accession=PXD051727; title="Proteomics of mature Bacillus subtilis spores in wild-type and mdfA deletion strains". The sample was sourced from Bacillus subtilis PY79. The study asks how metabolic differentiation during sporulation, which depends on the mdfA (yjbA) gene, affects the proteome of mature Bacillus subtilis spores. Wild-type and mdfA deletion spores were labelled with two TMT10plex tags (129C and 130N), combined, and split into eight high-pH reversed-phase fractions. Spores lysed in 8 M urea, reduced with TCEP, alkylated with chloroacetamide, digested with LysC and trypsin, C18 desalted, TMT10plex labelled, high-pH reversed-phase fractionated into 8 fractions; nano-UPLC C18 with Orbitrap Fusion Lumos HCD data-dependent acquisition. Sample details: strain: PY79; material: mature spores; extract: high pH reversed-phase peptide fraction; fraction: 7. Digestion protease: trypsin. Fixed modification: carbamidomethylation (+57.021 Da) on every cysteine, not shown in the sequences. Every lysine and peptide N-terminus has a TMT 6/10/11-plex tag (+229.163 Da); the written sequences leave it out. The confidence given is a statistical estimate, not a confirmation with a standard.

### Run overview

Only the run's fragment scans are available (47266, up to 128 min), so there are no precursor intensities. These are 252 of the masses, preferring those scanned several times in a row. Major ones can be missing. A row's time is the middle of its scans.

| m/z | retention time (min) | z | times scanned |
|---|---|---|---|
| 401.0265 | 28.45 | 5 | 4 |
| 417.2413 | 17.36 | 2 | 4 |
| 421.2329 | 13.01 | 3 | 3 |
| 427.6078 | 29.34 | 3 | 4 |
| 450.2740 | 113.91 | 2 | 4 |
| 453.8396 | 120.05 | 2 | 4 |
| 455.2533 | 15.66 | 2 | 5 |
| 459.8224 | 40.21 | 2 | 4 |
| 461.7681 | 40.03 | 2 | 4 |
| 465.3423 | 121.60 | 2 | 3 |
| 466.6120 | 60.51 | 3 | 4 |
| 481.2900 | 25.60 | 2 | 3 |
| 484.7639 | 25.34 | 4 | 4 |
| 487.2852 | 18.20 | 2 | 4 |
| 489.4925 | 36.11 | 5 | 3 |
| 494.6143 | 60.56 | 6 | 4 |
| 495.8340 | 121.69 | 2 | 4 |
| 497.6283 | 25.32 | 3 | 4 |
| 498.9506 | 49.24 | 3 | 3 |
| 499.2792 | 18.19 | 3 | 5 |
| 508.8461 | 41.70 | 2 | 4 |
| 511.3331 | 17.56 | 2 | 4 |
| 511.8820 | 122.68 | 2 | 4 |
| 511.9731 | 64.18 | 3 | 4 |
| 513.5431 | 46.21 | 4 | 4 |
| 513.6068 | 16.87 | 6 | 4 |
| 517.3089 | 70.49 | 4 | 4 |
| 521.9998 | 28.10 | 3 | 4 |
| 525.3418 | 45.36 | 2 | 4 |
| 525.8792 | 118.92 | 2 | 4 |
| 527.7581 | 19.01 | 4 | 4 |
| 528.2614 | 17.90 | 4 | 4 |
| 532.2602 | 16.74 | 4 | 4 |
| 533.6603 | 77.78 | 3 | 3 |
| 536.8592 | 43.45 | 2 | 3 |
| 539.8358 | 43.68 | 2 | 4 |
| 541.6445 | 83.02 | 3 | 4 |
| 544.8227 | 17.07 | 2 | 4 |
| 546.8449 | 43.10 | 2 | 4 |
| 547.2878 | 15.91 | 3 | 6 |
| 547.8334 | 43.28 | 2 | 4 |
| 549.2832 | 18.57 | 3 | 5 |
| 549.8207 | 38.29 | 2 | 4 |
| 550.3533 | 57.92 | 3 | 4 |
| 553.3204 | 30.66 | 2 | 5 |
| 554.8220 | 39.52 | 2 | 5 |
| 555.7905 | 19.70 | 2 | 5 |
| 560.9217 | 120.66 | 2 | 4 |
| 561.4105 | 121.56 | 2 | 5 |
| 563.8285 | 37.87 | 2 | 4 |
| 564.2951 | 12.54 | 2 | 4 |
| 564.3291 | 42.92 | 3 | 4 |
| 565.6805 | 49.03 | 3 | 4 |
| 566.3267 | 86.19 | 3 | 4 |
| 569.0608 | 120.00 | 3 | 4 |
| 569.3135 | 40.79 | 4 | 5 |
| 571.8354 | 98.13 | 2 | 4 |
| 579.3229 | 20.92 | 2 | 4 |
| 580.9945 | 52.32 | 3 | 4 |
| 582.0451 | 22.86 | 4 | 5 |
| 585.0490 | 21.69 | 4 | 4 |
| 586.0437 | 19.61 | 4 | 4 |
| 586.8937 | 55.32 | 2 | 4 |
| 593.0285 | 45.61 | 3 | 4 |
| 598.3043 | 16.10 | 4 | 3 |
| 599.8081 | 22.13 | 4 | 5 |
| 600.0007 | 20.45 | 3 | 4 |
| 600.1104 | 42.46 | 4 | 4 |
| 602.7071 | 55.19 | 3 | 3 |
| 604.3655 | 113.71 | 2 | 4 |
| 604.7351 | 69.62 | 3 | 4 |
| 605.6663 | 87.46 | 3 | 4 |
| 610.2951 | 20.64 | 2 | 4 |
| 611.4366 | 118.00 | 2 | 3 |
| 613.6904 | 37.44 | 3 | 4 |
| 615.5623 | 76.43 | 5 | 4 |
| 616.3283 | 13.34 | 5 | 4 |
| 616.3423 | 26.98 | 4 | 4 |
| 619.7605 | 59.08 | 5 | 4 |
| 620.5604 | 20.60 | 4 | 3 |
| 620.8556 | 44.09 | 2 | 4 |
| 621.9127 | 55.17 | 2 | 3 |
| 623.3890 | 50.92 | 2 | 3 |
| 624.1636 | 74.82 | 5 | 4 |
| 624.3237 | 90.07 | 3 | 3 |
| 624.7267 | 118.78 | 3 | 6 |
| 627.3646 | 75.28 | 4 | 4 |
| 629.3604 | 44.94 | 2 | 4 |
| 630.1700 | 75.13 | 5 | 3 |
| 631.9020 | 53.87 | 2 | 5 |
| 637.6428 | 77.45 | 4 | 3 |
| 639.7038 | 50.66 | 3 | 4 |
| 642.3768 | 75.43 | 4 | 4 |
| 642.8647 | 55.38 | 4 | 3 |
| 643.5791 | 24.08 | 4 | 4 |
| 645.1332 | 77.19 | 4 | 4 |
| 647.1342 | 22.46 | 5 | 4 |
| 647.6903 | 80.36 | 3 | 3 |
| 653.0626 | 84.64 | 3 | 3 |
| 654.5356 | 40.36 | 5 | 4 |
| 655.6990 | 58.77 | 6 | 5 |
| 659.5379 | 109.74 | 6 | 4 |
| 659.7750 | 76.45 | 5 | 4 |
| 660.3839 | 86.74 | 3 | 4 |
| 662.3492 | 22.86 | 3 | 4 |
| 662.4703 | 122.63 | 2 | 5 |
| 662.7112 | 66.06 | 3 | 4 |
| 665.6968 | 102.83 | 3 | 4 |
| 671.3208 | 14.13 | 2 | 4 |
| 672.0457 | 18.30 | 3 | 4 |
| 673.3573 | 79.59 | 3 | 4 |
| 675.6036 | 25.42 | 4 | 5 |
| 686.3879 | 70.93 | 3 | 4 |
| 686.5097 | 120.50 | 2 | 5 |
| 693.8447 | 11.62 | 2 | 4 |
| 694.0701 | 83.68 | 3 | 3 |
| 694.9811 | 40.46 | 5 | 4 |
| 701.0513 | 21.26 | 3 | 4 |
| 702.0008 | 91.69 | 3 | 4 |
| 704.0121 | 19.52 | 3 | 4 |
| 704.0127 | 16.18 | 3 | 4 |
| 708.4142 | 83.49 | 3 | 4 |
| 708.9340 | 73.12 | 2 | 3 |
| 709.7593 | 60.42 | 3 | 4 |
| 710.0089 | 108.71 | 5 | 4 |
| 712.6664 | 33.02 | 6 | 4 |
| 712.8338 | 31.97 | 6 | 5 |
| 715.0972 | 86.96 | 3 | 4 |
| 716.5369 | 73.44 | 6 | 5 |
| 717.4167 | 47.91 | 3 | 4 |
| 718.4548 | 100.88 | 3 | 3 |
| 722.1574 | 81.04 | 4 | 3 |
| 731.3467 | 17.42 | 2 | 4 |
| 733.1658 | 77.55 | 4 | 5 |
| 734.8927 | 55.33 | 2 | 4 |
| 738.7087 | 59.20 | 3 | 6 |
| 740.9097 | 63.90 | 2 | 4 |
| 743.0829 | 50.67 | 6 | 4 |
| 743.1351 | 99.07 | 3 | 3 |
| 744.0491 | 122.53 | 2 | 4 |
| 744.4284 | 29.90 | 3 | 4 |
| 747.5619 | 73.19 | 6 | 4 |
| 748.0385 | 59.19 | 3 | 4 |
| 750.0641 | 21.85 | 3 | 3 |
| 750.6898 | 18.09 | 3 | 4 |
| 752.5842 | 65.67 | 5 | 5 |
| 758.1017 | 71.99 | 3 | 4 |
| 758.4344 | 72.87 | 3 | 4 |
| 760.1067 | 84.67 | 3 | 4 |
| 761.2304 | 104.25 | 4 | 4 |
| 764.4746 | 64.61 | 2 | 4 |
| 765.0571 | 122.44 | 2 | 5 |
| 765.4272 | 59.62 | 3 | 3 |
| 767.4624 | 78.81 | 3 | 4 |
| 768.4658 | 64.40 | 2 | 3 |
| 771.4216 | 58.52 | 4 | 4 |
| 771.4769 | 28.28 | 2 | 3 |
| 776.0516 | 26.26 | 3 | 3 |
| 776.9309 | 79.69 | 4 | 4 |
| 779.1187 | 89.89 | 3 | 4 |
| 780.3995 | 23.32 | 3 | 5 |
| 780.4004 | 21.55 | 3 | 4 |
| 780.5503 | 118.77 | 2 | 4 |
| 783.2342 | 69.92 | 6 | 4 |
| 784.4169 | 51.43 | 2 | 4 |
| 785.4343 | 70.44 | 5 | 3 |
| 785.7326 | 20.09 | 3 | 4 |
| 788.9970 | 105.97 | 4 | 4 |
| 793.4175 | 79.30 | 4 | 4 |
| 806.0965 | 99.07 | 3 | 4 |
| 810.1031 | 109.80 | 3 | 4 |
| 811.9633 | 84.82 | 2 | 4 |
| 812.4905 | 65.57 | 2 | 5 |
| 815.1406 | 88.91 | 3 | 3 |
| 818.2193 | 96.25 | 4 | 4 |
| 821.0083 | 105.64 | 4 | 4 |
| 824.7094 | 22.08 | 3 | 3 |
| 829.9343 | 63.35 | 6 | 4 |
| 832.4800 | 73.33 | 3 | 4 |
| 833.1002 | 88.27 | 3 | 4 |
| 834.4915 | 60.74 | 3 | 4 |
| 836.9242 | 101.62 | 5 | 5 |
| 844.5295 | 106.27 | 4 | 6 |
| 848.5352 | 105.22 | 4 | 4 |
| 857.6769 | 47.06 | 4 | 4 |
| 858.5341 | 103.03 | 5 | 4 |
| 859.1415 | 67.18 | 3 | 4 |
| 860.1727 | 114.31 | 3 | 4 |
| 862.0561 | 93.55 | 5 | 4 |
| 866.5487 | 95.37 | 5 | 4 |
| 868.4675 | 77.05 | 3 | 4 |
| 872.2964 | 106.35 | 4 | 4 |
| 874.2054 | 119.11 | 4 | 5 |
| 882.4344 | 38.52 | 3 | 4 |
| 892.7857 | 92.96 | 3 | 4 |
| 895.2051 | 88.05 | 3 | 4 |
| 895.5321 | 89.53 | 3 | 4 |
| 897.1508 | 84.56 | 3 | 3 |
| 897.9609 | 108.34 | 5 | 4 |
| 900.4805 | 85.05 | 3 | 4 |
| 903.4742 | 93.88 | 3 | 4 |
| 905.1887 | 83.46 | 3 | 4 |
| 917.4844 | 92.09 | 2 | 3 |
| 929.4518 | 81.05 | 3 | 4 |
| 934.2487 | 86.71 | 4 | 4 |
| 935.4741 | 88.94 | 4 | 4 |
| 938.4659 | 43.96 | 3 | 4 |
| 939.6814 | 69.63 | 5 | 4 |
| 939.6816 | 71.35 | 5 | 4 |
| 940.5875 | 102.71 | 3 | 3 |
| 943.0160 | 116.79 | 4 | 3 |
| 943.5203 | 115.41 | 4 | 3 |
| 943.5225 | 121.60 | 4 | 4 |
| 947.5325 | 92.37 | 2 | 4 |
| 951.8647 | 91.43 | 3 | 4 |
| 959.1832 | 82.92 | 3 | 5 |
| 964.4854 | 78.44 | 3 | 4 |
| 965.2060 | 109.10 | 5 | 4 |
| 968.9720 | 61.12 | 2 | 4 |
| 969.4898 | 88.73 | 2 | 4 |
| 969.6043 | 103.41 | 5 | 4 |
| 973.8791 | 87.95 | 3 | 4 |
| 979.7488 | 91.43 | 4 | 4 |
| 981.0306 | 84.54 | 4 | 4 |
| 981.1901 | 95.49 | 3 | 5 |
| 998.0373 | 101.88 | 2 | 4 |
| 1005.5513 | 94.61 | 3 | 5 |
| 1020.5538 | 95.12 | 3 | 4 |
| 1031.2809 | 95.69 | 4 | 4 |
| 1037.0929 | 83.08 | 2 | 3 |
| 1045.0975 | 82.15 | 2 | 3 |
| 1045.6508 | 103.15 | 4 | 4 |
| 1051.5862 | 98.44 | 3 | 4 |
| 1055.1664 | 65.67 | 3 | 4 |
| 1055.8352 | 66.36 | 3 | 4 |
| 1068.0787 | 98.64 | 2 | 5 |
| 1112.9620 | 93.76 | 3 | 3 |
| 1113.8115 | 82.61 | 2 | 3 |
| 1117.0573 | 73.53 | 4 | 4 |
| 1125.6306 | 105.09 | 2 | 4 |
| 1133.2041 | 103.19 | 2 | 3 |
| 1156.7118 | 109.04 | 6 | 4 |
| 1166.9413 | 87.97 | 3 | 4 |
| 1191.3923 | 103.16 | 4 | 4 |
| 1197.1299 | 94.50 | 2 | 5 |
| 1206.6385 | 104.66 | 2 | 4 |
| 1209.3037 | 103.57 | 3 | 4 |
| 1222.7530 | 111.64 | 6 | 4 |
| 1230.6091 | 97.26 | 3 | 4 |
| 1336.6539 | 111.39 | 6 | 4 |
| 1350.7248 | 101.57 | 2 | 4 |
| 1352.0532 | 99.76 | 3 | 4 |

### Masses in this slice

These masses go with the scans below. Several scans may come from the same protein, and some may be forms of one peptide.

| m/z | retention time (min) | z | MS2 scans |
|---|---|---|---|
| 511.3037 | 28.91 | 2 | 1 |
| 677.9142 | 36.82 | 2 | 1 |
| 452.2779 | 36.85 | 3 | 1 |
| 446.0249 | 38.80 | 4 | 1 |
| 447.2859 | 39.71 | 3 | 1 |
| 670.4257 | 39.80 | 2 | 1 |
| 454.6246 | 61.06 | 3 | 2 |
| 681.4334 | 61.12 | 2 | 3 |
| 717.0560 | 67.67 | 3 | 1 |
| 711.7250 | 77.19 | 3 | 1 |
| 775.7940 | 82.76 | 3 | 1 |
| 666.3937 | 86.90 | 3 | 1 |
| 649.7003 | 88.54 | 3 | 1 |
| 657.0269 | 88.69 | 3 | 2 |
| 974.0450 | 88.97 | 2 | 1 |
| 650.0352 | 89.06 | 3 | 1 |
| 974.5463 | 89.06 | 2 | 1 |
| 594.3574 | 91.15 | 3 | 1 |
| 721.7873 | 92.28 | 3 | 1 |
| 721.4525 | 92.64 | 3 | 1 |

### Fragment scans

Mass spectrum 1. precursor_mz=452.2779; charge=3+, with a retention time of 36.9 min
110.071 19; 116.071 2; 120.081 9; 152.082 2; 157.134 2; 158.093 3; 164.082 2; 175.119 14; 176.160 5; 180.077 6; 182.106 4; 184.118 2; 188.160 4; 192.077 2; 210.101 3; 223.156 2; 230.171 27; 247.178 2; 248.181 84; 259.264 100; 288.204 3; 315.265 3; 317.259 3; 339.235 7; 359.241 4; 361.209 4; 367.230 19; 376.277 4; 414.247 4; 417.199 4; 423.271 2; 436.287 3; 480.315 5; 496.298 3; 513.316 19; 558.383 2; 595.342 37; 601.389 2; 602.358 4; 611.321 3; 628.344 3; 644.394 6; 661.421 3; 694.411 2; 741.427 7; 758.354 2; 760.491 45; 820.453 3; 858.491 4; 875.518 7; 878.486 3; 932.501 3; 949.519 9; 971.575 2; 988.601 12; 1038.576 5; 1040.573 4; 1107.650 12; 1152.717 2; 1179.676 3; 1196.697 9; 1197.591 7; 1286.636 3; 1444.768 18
Interpreted peaks: 376.277 y1 +K; 661.421 y3 +RE; 760.491 y4 +V; 875.518 y5 +D; 988.601 y6 +I; 367.230 b1 +H; 184.118 b1++; 480.315 b2 +I; 595.342 b3 +D; 694.411 b4 +V; 644.394 y3-NH3; 858.491 y5-NH3; 971.575 y6-NH3; 339.235 a1; 110.071 imm H; 230.171 cleaved tag
First choice: HIDVREK (very strong)
From: Ribosome maturation factor RimM (rimM, O31740)

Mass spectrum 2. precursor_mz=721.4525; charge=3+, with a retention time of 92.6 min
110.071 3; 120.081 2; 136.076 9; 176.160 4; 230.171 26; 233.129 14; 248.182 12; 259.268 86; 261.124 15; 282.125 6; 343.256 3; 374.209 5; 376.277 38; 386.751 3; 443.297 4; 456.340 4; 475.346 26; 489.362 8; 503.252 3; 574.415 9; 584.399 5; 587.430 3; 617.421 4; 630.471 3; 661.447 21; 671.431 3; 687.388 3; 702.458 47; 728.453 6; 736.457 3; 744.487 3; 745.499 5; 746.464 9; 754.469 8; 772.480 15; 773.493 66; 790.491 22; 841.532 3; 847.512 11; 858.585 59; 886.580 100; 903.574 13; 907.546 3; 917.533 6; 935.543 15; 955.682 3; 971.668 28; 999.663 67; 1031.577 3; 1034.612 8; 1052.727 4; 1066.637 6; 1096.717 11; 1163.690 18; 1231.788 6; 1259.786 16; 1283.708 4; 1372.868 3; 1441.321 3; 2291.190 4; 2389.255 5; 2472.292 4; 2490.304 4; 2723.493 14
Interpreted peaks: 376.277 y1 +K; 475.346 y2 +V; 574.415 y3 +V; 661.447 y4 +S; 790.491 y5 +E; 903.574 y6 +I; 1066.637 y7 +Y; 1163.690 y8 +P; 587.430 b1 +K; 702.458 b2 +D; 773.493 b3 +A; 886.580 b4 +L; 999.663 b5 +I; 1096.717 b6 +P; 1259.786 b7 +Y; 1372.868 b8 +I; 772.480 y5-H2O; 745.499 a3; 858.585 a4; 971.668 a5; 1231.788 a7; 233.129 int. PY-CO; 261.124 int. PY; 374.209 int. IPY; 503.252 int. PYIE; 136.076 imm Y; 230.171 cleaved tag
First choice: KDALIPYIESVVK (very strong)
From: Ribosome maturation factor RimM (rimM, O31740)

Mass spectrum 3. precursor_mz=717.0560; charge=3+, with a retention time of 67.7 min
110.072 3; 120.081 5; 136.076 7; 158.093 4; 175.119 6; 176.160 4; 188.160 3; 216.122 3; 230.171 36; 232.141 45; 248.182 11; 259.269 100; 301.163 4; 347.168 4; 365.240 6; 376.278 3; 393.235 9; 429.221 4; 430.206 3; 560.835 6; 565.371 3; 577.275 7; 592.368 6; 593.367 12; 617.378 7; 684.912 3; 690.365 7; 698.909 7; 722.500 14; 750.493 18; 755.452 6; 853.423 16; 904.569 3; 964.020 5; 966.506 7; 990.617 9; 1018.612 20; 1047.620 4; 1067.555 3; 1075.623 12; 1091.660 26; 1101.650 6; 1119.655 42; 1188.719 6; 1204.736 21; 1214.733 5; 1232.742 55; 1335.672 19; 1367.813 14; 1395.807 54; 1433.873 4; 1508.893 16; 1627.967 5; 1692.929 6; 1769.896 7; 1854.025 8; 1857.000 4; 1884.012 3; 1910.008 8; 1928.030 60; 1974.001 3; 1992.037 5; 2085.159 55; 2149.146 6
Interpreted peaks: 175.119 y1 +R; 232.141 y2 +G; 347.168 y3 +D; 393.235 b1 +Y; 750.493 b2 +K; 904.569 b4 +PG; 1018.612 b5 +N; 1119.655 b6 +T; 1232.742 b7 +L; 1395.807 b8 +Y; 1508.893 b9 +L; 158.093 y1-NH3; 430.206 y4-CH4SO; 577.275 y5-CH4SO; 853.423 y7-CH4SO; 966.506 y8-CH4SO; 1067.555 y9-CH4SO; 1335.672 y12-CH4SO; 1692.929 y13-CH4SO; 1101.650 b6-H2O; 1214.733 b7-H2O; 1854.025 b12-CH4SO; 365.240 a1; 722.500 a2; 990.617 a5; 1091.660 a6; 1367.813 a8; 2149.146 precursor; 120.081 imm F; 136.076 imm Y; 230.171 cleaved tag
First choice: YKPGNTLYLFM[Oxidation]DGR (very strong)
From: Ribosome maturation factor RimM (rimM, O31740)

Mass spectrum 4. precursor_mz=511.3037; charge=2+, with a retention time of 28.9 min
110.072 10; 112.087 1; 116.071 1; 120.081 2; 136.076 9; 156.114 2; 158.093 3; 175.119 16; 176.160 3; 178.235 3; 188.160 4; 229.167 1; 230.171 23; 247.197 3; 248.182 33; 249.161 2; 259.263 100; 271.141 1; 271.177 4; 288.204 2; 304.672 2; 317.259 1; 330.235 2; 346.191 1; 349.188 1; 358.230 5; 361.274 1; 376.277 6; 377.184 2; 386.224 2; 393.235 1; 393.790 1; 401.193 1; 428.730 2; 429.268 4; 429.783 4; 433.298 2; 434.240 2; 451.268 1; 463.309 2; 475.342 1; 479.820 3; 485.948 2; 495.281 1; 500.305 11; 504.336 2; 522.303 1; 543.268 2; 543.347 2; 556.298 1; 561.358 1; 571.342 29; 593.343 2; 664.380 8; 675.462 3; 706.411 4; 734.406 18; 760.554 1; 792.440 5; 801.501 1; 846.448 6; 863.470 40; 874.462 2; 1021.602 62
Interpreted peaks: 175.119 y1 +R; 288.204 y2 +I; 451.268 y3 +Y; 522.303 y4 +A; 593.343 y5 +A; 664.380 y6 +A; 358.230 b1 +Q; 429.268 b2 +A; 500.305 b3 +A; 571.342 b4 +A; 734.406 b5 +Y; 158.093 y1-NH3; 271.177 y2-NH3; 434.240 y3-NH3; 330.235 a1; 543.347 a4; 706.411 a5; 1021.602 precursor; 377.184 int. AAAY; 112.087 imm R-NH3; 136.076 imm Y; 230.171 cleaved tag
First choice: QAAAYIR (very strong)
From: Large ribosomal subunit protein bL17 (rplQ, P20277)

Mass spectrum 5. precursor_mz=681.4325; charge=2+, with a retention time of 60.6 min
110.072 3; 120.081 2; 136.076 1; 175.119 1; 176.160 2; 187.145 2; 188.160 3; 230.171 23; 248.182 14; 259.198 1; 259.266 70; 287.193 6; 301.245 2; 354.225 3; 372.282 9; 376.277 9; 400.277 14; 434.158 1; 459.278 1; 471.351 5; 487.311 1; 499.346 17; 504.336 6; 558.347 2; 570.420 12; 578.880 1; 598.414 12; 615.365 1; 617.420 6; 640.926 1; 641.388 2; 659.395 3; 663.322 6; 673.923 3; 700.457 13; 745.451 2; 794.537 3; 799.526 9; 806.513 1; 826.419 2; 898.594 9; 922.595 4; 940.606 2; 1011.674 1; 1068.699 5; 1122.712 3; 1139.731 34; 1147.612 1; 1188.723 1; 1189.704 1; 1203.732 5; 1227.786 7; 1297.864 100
Interpreted peaks: 376.277 y1 +K; 504.336 y2 +Q; 617.420 y3 +L; 287.193 b1 +G; 400.277 b2 +I; 499.346 b3 +V; 598.414 b4 +V; 745.451 b5 +M[Oxidation]; 487.311 y2-NH3; 700.457 y4-CH4SO; 799.526 y5-CH4SO; 898.594 y6-CH4SO; 1011.674 y7-CH4SO; 794.537 b6-CH4SO; 922.595 b7-CH4SO; 259.198 a1; 372.282 a2; 471.351 a3; 570.420 a4; 230.171 cleaved tag
First choice: GIVVM[Oxidation]LQK (very strong)
From: Ribosomal RNA small subunit methyltransferase A (rsmA, P37468)

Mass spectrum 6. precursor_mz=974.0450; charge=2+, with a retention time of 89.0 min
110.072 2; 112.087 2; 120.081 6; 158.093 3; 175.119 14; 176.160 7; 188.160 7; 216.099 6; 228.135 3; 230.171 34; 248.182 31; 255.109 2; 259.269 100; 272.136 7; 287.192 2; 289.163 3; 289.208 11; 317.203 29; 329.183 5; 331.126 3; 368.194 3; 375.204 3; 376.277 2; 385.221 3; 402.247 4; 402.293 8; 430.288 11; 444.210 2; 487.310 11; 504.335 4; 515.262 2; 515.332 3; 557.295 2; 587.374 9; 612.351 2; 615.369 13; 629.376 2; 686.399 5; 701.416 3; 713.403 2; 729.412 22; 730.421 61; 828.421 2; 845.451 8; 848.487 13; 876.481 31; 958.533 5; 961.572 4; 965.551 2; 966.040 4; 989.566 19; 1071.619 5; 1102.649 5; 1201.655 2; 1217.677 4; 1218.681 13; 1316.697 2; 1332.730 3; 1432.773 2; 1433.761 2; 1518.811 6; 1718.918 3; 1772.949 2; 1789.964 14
Interpreted peaks: 175.119 y1 +R; 289.163 y2 +N; 402.247 y3 +L; 515.332 y4 +I; 629.376 y5 +N; 730.421 y6 +T; 845.451 y7 +D; 958.533 y8 +I; 1071.619 y9 +L; 1218.681 y10 +F; 1332.730 y11 +N; 317.203 b1 +S; 430.288 b2 +L; 487.310 b3 +G; 615.369 b4 +Q; 729.412 b5 +N; 876.481 b6 +F; 989.566 b7 +L; 1102.649 b8 +I; 1217.677 b9 +D; 1432.773 b11 +TN; 158.093 y1-NH3; 272.136 y2-NH3; 385.221 y3-NH3; 612.351 y5-NH3; 713.403 y6-NH3; 828.421 y7-NH3; 1201.655 y10-NH3; 289.208 a1; 402.293 a2; 587.374 a4; 701.416 a5; 848.487 a6; 961.572 a7; 216.099 int. TN; 228.135 int. NI; 329.183 int. TNI; 331.126 int. DTN; 375.204 int. NFL; 444.210 int. IDTN; 112.087 imm R-NH3; 120.081 imm F; 230.171 cleaved tag
First choice: SLGQNFLIDTNILNR (very strong)
From: Ribosomal RNA small subunit methyltransferase A (rsmA, P37468)

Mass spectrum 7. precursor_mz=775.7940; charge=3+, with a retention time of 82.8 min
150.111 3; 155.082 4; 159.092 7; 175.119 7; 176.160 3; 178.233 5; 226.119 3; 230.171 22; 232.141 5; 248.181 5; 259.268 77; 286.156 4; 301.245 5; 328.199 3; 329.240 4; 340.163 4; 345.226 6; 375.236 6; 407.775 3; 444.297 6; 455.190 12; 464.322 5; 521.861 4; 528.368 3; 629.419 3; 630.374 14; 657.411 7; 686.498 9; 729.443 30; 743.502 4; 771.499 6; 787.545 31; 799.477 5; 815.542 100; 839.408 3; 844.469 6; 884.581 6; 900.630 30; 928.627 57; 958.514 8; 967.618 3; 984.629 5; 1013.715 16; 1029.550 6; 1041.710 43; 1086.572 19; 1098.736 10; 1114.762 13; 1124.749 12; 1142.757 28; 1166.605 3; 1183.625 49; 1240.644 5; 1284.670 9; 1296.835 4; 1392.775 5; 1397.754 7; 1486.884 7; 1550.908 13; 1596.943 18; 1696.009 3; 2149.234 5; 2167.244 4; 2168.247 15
Interpreted peaks: 175.119 y1 +R; 232.141 y2 +G; 345.226 y3 +I; 444.297 y4 +V; 630.374 y5 +W; 729.443 y6 +V; 844.469 y7 +D; 958.514 y8 +N; 1029.550 y9 +A; 1086.572 y10 +G; 1183.625 y11 +P; 1284.670 y12 +T; 1397.754 y13 +L; 329.240 b1 +V; 686.498 b2 +K; 815.542 b3 +E; 928.627 b4 +I; 1041.710 b5 +L; 1142.757 b6 +T; 1296.835 b8 +PG; 1596.943 b11 +AND; 1696.009 b12 +V; 328.199 y3-NH3; 1166.605 y11-NH3; 1124.749 b6-H2O; 301.245 a1; 787.545 a3; 900.630 a4; 1013.715 a5; 1114.762 a6; 155.082 int. PG; 226.119 int. PGA; 286.156 int. VW; 340.163 int. PGAN; 455.190 int. PGAND; 159.092 imm W; 230.171 cleaved tag
First choice: VKEILTPGANDVWVIGR (very strong)
From: Ribosome maturation factor RimM (rimM, O31740)

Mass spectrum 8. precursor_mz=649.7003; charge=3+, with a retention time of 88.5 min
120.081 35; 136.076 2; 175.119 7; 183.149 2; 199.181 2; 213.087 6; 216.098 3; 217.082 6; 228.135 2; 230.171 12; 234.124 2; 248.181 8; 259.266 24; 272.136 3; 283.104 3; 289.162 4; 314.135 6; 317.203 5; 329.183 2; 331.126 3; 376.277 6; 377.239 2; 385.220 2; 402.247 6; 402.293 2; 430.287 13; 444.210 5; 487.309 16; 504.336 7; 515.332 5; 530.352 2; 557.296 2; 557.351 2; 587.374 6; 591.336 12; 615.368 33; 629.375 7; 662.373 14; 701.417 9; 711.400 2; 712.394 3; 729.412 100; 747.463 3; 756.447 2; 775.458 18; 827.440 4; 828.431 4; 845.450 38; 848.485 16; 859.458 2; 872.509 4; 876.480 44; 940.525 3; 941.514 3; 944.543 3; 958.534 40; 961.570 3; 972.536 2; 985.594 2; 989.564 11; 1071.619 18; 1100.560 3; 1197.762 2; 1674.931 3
Same neutral mass as scan 6, at another charge and at about the same time. The peaks in common include scan 6's y1, y2, y3, y4, y5, y7, y8 and y9.
Interpreted peaks: 175.119 y1 +R; 289.162 y2 +N; 402.247 y3 +L; 515.332 y4 +I; 629.375 y5 +N; 845.450 y7 +DT; 958.534 y8 +I; 1071.619 y9 +L; 317.203 b1 +S; 430.287 b2 +L; 487.309 b3 +G; 615.368 b4 +Q; 729.412 b5 +N; 876.480 b6 +F; 989.564 b7 +L; 272.136 y2-NH3; 385.220 y3-NH3; 827.440 y7-H2O; 828.431 y7-NH3; 940.525 y8-H2O; 941.514 y8-NH3; 711.400 b5-H2O; 859.458 b6-NH3; 972.536 b7-NH3; 402.293 a2; 587.374 a4; 701.417 a5; 848.485 a6; 961.570 a7; 216.098 int. TN; 217.082 int. DT; 228.135 int. NI; 329.183 int. TNI; 331.126 int. DTN; 444.210 int. IDTN; 120.081 imm F; 230.171 cleaved tag
First choice: SLGQNFLIDTNILNR (very strong)
From: Ribosomal RNA small subunit methyltransferase A (rsmA, P37468)

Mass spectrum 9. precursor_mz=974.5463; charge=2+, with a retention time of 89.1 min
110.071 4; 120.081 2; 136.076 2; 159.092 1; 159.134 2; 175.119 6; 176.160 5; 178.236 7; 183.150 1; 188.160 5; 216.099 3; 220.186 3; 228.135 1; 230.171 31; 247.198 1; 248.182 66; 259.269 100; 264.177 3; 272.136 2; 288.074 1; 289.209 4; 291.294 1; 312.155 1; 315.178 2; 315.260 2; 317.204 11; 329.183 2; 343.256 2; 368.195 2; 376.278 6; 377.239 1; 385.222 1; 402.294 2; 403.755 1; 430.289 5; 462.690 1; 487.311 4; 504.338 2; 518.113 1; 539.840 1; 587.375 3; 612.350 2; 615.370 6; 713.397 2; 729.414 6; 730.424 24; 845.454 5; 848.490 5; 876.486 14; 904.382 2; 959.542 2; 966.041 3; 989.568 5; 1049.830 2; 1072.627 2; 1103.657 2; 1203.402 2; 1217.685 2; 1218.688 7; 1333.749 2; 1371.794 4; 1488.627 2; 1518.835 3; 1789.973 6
Interpreted peaks: 175.119 y1 +R; 730.424 y6; 845.454 y7 +D; 1218.688 y10 +FLI; 317.204 b1 +S; 430.289 b2 +L; 487.311 b3 +G; 615.370 b4 +Q; 729.414 b5 +N; 876.486 b6 +F; 989.568 b7 +L; 1217.685 b9 +ID; 272.136 y2-NH3; 385.222 y3-NH3; 612.350 y5-NH3; 713.397 y6-NH3; 289.209 a1; 402.294 a2; 587.375 a4; 848.490 a6; 329.183 int. TNI; 120.081 imm F; 230.171 cleaved tag
First choice: SLGQNFLIDTNILNR as its M+1 isotope (very strong)
From: Ribosomal RNA small subunit methyltransferase A (rsmA, P37468)

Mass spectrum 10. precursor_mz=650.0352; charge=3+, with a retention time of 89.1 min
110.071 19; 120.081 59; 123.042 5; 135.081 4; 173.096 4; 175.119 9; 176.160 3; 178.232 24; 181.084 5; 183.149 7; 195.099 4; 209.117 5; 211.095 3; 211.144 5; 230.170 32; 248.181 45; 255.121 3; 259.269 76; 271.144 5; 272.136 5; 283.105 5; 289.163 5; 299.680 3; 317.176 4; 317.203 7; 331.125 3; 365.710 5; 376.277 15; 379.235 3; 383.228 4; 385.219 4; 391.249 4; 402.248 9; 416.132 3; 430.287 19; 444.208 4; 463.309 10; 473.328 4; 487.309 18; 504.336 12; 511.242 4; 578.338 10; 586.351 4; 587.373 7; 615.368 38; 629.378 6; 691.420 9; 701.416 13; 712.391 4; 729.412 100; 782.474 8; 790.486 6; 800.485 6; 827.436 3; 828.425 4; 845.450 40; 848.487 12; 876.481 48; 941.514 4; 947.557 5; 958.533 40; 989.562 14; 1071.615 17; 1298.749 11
Interpreted peaks: 175.119 y1 +R; 289.163 y2 +N; 402.248 y3 +L; 629.378 y5 +NI; 845.450 y7 +DT; 958.533 y8 +I; 1071.615 y9 +L; 317.203 b1 +S; 430.287 b2 +L; 487.309 b3 +G; 615.368 b4 +Q; 729.412 b5 +N; 876.481 b6 +F; 989.562 b7 +L; 272.136 y2-NH3; 385.219 y3-NH3; 827.436 y7-H2O; 828.425 y7-NH3; 941.514 y8-NH3; 712.391 b5-NH3; 587.373 a4; 701.416 a5; 848.487 a6; 331.125 int. DTN; 444.208 int. IDTN; 120.081 imm F; 230.170 cleaved tag
First choice: SLGQNFLIDTNILNR as its M+1 isotope (very strong)
From: Ribosomal RNA small subunit methyltransferase A (rsmA, P37468)

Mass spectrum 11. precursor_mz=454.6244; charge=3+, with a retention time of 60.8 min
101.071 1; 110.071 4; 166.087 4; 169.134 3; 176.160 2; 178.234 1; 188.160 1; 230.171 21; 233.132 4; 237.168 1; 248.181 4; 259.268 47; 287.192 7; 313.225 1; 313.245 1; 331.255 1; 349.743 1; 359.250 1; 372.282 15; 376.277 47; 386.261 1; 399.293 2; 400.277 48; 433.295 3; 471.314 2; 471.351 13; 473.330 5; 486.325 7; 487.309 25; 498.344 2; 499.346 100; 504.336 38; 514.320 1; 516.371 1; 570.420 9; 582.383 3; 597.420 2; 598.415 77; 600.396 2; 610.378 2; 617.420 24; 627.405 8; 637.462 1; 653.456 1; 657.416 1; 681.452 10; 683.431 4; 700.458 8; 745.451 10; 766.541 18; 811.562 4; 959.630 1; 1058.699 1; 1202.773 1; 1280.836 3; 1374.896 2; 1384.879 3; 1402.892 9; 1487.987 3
Same neutral mass as scan 5, in a different charge state and at about the same time. The peaks in common include scan 5's b1, b2, b3, b4, b5, y1, y2 and y3.
Interpreted peaks: 376.277 y1 +K; 504.336 y2 +Q; 617.420 y3 +L; 287.192 b1 +G; 400.277 b2 +I; 499.346 b3 +V; 598.415 b4 +V; 745.451 b5 +M[Oxidation]; 359.250 y1-NH3; 486.325 y2-H2O; 487.309 y2-NH3; 600.396 y3-NH3; 700.458 y4-CH4SO; 681.452 b5-CH4SO; 372.282 a2; 471.351 a3; 570.420 a4; 433.295 precursor-CH4SO+++; 101.071 imm Q; 230.171 cleaved tag
First choice: GIVVM[Oxidation]LQK (very strong)
From: Ribosomal RNA small subunit methyltransferase A (rsmA, P37468)

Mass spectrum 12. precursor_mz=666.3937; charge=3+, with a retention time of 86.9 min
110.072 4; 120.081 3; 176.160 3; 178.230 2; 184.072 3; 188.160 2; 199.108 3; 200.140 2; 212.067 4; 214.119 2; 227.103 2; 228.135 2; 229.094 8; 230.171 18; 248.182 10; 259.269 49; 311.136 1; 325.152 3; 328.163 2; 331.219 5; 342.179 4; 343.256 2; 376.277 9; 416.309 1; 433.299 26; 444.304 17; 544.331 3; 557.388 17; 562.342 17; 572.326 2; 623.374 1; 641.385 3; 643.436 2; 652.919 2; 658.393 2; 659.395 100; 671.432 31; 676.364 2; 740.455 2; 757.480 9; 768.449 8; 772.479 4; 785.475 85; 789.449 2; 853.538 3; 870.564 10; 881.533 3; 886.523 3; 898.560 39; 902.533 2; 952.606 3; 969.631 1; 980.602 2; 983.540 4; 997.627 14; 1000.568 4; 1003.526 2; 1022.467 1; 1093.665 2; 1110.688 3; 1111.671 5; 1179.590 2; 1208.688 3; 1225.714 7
Interpreted peaks: 376.277 y1 +K; 433.299 y2 +G; 562.342 y3 +E; 659.395 y4 +P; 772.479 y5 +L; 886.523 y6 +N; 1000.568 y7 +N; 331.219 b1 +T; 444.304 b2 +L; 557.388 b3 +L; 671.432 b4 +N; 785.475 b5 +N; 898.560 b6 +L; 997.627 b7 +V; 1111.671 b8 +N; 1225.714 b9 +N; 544.331 y3-H2O; 641.385 y4-H2O; 983.540 y7-NH3; 768.449 b5-NH3; 881.533 b6-NH3; 980.602 b7-NH3; 1093.665 b8-H2O; 1208.688 b9-NH3; 416.309 a2; 643.436 a4; 757.480 a5; 870.564 a6; 969.631 a7; 199.108 int. PE-CO; 200.140 int. LN-CO; 214.119 int. VN; 227.103 int. PE; 228.135 int. LN; 229.094 int. NN; 328.163 int. VNN; 342.179 int. LNN; 230.171 cleaved tag
First choice: TLLNNLVNNLPEGK (strong)
From: Ribosomal RNA small subunit methyltransferase A (rsmA, P37468)

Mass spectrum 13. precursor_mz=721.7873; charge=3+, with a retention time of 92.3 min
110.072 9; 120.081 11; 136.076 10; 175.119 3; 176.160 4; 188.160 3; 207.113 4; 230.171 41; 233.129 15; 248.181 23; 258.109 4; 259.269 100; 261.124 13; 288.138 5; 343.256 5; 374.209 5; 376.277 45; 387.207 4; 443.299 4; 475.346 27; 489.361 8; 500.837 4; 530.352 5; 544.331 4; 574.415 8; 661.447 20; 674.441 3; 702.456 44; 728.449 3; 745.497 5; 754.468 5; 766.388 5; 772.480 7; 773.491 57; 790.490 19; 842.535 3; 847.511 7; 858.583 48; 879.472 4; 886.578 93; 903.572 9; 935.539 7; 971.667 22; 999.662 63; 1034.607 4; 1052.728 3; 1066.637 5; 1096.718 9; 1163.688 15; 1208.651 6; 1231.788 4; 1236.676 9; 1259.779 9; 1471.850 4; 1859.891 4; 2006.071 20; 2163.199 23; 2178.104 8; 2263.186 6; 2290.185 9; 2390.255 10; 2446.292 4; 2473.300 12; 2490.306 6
Interpreted peaks: 376.277 y1 +K; 475.346 y2 +V; 574.415 y3 +V; 661.447 y4 +S; 790.490 y5 +E; 903.572 y6 +I; 1066.637 y7 +Y; 1163.688 y8 +P; 702.456 b2 +KD; 773.491 b3 +A; 886.578 b4 +L; 999.662 b5 +I; 1096.718 b6 +P; 1259.779 b7 +Y; 772.480 y5-H2O; 745.497 a3; 858.583 a4; 971.667 a5; 1231.788 a7; 233.129 int. PY-CO; 261.124 int. PY; 374.209 int. IPY; 136.076 imm Y; 230.171 cleaved tag
First choice: KDALIPYIESVVK as its M+1 isotope (very strong)
From: Ribosome maturation factor RimM (rimM, O31740)

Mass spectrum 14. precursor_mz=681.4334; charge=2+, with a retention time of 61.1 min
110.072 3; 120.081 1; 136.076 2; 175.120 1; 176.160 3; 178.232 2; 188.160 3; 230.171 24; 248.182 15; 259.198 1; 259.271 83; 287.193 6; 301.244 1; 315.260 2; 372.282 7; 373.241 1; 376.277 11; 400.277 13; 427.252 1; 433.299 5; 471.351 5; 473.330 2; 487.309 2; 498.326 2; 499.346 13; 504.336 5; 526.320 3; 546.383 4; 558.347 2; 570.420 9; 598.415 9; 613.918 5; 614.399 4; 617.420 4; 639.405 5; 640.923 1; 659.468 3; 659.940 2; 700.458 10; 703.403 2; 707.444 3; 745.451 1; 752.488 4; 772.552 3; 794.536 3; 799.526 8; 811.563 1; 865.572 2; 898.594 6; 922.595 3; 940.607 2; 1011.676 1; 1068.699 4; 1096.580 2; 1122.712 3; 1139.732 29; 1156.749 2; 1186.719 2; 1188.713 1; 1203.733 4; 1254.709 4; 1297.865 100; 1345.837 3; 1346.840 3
Same neutral mass as scan 11, in a different charge state and at about the same time. Recurring here: that scan's b1, b2, b3, b4, b5, y1, y2 and y3.
Interpreted peaks: 376.277 y1 +K; 504.336 y2 +Q; 617.420 y3 +L; 287.193 b1 +G; 400.277 b2 +I; 499.346 b3 +V; 598.415 b4 +V; 745.451 b5 +M[Oxidation]; 487.309 y2-NH3; 700.458 y4-CH4SO; 799.526 y5-CH4SO; 898.594 y6-CH4SO; 1011.676 y7-CH4SO; 794.536 b6-CH4SO; 922.595 b7-CH4SO; 259.198 a1; 372.282 a2; 471.351 a3; 570.420 a4; 230.171 cleaved tag
First choice: GIVVM[Oxidation]LQK (very strong)
From: Ribosomal RNA small subunit methyltransferase A (rsmA, P37468)
Further peaks fit a co-eluting peptide: M[Oxidation]NVLIIGK [z=2] - 433.299 y2; 546.383 y3; 659.468 y4; 703.403 b4; 772.552 y5

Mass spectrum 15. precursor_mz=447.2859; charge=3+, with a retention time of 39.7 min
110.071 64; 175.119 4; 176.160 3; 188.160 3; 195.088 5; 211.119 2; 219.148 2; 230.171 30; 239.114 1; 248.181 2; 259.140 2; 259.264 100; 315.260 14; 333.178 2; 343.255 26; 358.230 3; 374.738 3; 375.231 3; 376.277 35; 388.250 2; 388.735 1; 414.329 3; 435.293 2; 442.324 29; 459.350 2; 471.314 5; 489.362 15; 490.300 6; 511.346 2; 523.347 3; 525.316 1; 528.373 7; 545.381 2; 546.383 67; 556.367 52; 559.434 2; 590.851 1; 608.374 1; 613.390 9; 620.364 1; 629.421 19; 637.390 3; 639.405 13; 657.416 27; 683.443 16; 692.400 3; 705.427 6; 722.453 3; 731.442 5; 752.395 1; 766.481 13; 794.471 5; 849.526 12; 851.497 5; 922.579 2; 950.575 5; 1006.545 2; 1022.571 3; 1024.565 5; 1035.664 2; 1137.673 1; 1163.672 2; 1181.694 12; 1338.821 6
Interpreted peaks: 376.277 y1 +K; 489.362 y2 +I; 546.383 y3 +G; 683.443 y4 +H; 343.255 b1 +I; 442.324 b2 +V; 556.367 b3 +N; 657.416 b4 +T; 794.471 b5 +H; 851.497 b6 +G; 766.481 y5-H2O; 490.300 y7-H2O++; 639.405 b4-H2O; 388.735 b5-H2O++; 315.260 a1; 414.329 a2; 528.373 a3; 629.421 a4; 195.088 int. HG; 211.119 int. TH-CO; 239.114 int. TH; 110.071 imm H; 230.171 cleaved tag
First choice: IVNTHGIK (very strong)
From: Ribosome maturation factor RimM (rimM, O31740)
Further peaks fit a co-eluting peptide: AGIHPNFK [z=3] - 358.230 b2; 471.314 b3; 523.347 y2; 608.374 b4; 637.390 y3; 705.427 b5

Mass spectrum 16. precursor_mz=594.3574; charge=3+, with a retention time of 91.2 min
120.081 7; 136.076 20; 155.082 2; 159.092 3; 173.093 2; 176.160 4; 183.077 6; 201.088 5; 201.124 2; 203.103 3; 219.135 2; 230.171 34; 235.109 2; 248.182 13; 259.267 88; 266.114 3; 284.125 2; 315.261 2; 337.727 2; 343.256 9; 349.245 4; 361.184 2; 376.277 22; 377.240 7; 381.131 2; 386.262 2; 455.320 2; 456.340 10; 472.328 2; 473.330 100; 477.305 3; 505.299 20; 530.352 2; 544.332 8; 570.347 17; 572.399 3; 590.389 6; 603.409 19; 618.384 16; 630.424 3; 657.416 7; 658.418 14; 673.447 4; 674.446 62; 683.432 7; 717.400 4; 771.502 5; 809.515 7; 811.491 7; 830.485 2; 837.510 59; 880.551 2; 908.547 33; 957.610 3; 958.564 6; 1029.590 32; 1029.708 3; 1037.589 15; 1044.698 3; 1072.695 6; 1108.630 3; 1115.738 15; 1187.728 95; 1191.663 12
Interpreted peaks: 376.277 y1 +K; 473.330 y2 +P; 572.399 y3 +V; 673.447 y4 +T; 343.256 b1 +L; 456.340 b2 +L; 603.409 b3 +F; 674.446 b4 +A; 837.510 b5 +Y; 908.547 b6 +A; 1037.589 b7 +E; 1108.630 b8 +A; 455.320 y2-H2O; 1191.663 b9-H2O; 315.261 a1; 809.515 a5; 880.551 a6; 155.082 int. AT-H2O; 173.093 int. AT; 183.077 int. AE-H2O; 201.088 int. AE; 201.124 int. TV; 235.109 int. AY; 120.081 imm F; 136.076 imm Y; 230.171 cleaved tag
First choice: LLFAYAEATVPK (very strong)
From: Putative propionyl-CoA carboxylase beta chain (yqjD, P54541)

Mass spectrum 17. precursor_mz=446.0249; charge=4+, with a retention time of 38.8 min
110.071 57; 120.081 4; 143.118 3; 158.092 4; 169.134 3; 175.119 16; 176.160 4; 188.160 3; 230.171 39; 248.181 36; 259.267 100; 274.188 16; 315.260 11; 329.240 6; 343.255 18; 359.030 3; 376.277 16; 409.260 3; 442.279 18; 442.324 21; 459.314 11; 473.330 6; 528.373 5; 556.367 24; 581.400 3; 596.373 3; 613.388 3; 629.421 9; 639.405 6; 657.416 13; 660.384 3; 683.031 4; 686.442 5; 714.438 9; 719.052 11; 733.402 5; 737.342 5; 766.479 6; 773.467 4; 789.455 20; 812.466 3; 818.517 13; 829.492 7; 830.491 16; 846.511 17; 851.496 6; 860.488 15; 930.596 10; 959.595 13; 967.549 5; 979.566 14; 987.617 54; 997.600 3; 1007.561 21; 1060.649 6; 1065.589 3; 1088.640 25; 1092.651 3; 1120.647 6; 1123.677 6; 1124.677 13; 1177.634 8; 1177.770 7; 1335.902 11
Compared with scan 15, this peptide measures about 441.23 Da heavier. Shared peaks include scan 15's b1, b2, b3, b4 and b6. Shifted by that mass: scan 15's y2 to 930.596 (y6 here), y3 to 987.617 (y7 here), y4 to 1124.677 (y8 here).
Interpreted peaks: 175.119 y1 +R; 274.188 y2 +V; 409.260 y5++ +KGE; 930.596 y6 +I; 987.617 y7 +G; 1124.677 y8 +H; 343.255 b1 +I; 442.324 b2 +V; 556.367 b3 +N; 657.416 b4 +T; 851.496 b6 +HG; 158.092 y1-NH3; 639.405 b4-H2O; 315.260 a1; 528.373 a3; 629.421 a4; 110.071 imm H; 230.171 cleaved tag
First choice: IVNTHGIKGEVR (very strong)
From: Ribosome maturation factor RimM (rimM, O31740)

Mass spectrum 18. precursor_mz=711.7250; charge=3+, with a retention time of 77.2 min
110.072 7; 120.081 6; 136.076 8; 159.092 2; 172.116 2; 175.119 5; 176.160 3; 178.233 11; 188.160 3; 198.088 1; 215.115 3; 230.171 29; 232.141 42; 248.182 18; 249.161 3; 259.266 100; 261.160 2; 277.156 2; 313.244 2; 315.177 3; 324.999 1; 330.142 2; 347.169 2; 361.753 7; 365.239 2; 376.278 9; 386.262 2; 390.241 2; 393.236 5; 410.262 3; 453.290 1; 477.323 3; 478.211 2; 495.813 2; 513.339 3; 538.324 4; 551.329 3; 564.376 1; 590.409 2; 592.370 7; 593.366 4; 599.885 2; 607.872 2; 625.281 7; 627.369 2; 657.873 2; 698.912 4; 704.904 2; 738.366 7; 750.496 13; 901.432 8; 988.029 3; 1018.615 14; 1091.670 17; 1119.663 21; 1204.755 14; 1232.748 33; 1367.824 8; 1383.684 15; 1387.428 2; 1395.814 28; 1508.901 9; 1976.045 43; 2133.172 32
Against scan 3, the neutral mass is about 15.99 Da lighter. Recurring here: that scan's b5, b6, b7, b8, b9, y1, y2 and y3.
Interpreted peaks: 175.119 y1 +R; 232.141 y2 +G; 347.169 y3 +D; 478.211 y4 +M; 625.281 y5 +F; 738.366 y6 +L; 901.432 y7 +Y; 1383.684 y12; 393.236 b1 +Y; 750.496 b2 +K; 1018.615 b5 +PGN; 1119.663 b6 +T; 1232.748 b7 +L; 1395.814 b8 +Y; 1508.901 b9 +L; 215.115 y2-NH3; 330.142 y3-NH3; 551.329 b6-H2O++; 607.872 b7-H2O++; 365.239 a1; 1091.670 a6; 1204.755 a7; 1367.824 a8; 2133.172 precursor; 390.241 int. LYL; 120.081 imm F; 136.076 imm Y; 230.171 cleaved tag
First choice: YKPGNTLYLFMDGR (very strong)
From: Ribosome maturation factor RimM (rimM, O31740)

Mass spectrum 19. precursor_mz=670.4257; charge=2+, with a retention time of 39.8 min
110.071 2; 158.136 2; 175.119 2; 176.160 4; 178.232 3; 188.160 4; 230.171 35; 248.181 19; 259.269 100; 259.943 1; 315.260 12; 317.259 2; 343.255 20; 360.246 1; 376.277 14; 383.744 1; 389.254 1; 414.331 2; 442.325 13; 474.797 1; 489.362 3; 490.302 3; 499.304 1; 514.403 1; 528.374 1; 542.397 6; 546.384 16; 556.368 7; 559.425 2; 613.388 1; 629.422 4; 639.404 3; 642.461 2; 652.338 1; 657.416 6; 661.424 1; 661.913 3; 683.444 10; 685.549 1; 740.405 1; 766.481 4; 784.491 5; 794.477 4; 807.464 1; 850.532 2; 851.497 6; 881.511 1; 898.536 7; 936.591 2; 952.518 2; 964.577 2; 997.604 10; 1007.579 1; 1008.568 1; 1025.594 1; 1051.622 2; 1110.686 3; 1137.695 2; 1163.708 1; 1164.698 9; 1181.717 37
Same neutral mass as scan 15, at another charge and at about the same time. Recurring here: that scan's b3, b4, b5, b6, y1, y2, y3 and y4.
Interpreted peaks: 376.277 y1 +K; 489.362 y2 +I; 546.384 y3 +G; 683.444 y4 +H; 784.491 y5 +T; 898.536 y6 +N; 997.604 y7 +V; 499.304 y7++; 343.255 b1 +I; 442.325 b2 +V; 556.368 b3 +N; 657.416 b4 +T; 794.477 b5 +H; 851.497 b6 +G; 964.577 b7 +I; 766.481 y5-H2O; 383.744 y5-H2O++; 881.511 y6-NH3; 490.302 y7-H2O++; 639.404 b4-H2O; 315.260 a1; 414.331 a2; 528.374 a3; 629.422 a4; 936.591 a7; 661.424 precursor-H2O++; 661.913 precursor-NH3++; 110.071 imm H; 230.171 cleaved tag
First choice: IVNTHGIK (very strong)
From: Ribosome maturation factor RimM (rimM, O31740)

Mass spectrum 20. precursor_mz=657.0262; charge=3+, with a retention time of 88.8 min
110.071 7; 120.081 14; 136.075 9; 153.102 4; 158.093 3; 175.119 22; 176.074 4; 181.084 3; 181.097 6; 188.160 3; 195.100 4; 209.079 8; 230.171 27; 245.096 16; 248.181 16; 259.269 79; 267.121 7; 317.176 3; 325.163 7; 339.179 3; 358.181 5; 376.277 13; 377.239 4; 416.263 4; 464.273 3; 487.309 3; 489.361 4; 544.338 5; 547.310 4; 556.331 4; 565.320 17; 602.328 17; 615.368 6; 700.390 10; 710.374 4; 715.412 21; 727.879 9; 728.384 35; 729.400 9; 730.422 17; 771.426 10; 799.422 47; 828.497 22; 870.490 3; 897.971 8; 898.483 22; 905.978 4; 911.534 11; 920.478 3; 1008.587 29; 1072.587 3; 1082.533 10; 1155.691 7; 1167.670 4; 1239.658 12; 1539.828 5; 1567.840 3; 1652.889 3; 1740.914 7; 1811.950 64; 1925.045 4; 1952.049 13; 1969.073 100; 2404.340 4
Interpreted peaks: 175.119 y1 +R; 730.422 y6; 547.310 y9++ +LID[Cation:Na]; 1652.889 y14; 487.309 b3 +SLG; 615.368 b4 +Q; 1239.658 b9; 1567.840 b12 +TNI; 158.093 y1-NH3; 1969.073 precursor; 120.081 imm F; 230.171 cleaved tag
First choice: SLGQNFLIDTNILNR with a sodium ion in place of a proton (+21.982 Da) (unlocalised) (weak)
From: Ribosomal RNA small subunit methyltransferase A (rsmA, P37468), if the peptide is right

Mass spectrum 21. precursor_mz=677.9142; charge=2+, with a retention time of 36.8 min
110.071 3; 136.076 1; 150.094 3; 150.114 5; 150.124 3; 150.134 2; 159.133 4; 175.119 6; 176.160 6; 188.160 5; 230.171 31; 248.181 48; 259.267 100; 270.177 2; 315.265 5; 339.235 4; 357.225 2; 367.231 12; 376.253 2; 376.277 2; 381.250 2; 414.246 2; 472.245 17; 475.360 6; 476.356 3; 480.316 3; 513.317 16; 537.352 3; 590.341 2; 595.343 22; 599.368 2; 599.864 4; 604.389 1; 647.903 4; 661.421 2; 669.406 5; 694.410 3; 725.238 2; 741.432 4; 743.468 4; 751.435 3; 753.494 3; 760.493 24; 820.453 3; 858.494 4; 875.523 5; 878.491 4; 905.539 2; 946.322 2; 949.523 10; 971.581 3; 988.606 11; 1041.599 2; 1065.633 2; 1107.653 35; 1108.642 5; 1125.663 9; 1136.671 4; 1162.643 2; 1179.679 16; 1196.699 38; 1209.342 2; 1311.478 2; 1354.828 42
Same neutral mass as scan 1, at another charge and at about the same time. The peaks in common include scan 1's b2, b3, b4, y1, y3, y4, y5 and y6.
Interpreted peaks: 376.277 y1 +K; 661.421 y3 +RE; 760.493 y4 +V; 875.523 y5 +D; 988.606 y6 +I; 367.231 b1 +H; 480.316 b2 +I; 595.343 b3 +D; 694.410 b4 +V; 743.468 y4-NH3; 858.494 y5-NH3; 971.581 y6-NH3; 339.235 a1; 669.406 precursor-NH3++; 1354.828 precursor; 110.071 imm H; 230.171 cleaved tag
First choice: HIDVREK (very strong)
From: Ribosome maturation factor RimM (rimM, O31740)

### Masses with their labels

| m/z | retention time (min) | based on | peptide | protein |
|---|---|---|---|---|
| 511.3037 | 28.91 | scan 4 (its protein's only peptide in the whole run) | QAAAYIR | rplQ (rests on one peptide) |
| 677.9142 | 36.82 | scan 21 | HIDVREK | rimM |
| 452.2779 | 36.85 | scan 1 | HIDVREK | rimM |
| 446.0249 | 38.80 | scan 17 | IVNTHGIKGEVR | rimM |
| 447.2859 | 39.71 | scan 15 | IVNTHGIK | rimM |
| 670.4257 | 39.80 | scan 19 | IVNTHGIK | rimM |
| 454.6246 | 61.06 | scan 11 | GIVVM[Oxidation]LQK | rsmA |
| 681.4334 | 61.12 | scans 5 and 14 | GIVVM[Oxidation]LQK | rsmA |
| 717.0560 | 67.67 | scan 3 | YKPGNTLYLFM[Oxidation]DGR | rimM |
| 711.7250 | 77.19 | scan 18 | YKPGNTLYLFMDGR | rimM |
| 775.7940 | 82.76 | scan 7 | VKEILTPGANDVWVIGR | rimM |
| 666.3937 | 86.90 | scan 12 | TLLNNLVNNLPEGK | rsmA |
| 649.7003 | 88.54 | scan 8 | SLGQNFLIDTNILNR | rsmA |
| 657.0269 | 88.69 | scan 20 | SLGQNFLIDTNILNR, carrying a sodium ion in place of a proton (+21.982 Da) at an undetermined site (only a guess) | rsmA, if the peptide is right |
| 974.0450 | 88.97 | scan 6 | SLGQNFLIDTNILNR | rsmA |
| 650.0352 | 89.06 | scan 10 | SLGQNFLIDTNILNR as its M+1 isotope | rsmA |
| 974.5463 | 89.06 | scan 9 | SLGQNFLIDTNILNR as its M+1 isotope | rsmA |
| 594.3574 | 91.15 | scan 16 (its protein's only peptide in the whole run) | LLFAYAEATVPK | yqjD (rests on one peptide) |
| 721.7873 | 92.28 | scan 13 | KDALIPYIESVVK as its M+1 isotope | rimM |
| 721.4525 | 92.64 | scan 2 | KDALIPYIESVVK | rimM |

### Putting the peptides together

- Scans 1, 2, 3, 7, 13, 15, 17, 18, 19 and 21: 6 peptides of Ribosome maturation factor RimM (rimM, O31740). These scans cover residues 11-22, 34-47, 122-138 and 142-161 of its 174 residues.
- Scans 5, 6, 8, 9, 10, 11, 12 and 14: 3 peptides of Ribosomal RNA small subunit methyltransferase A (rsmA, P37468). These scans cover residues 25-39, 149-156 and 238-251 of its 292 residues. Scan 20 may belong here too.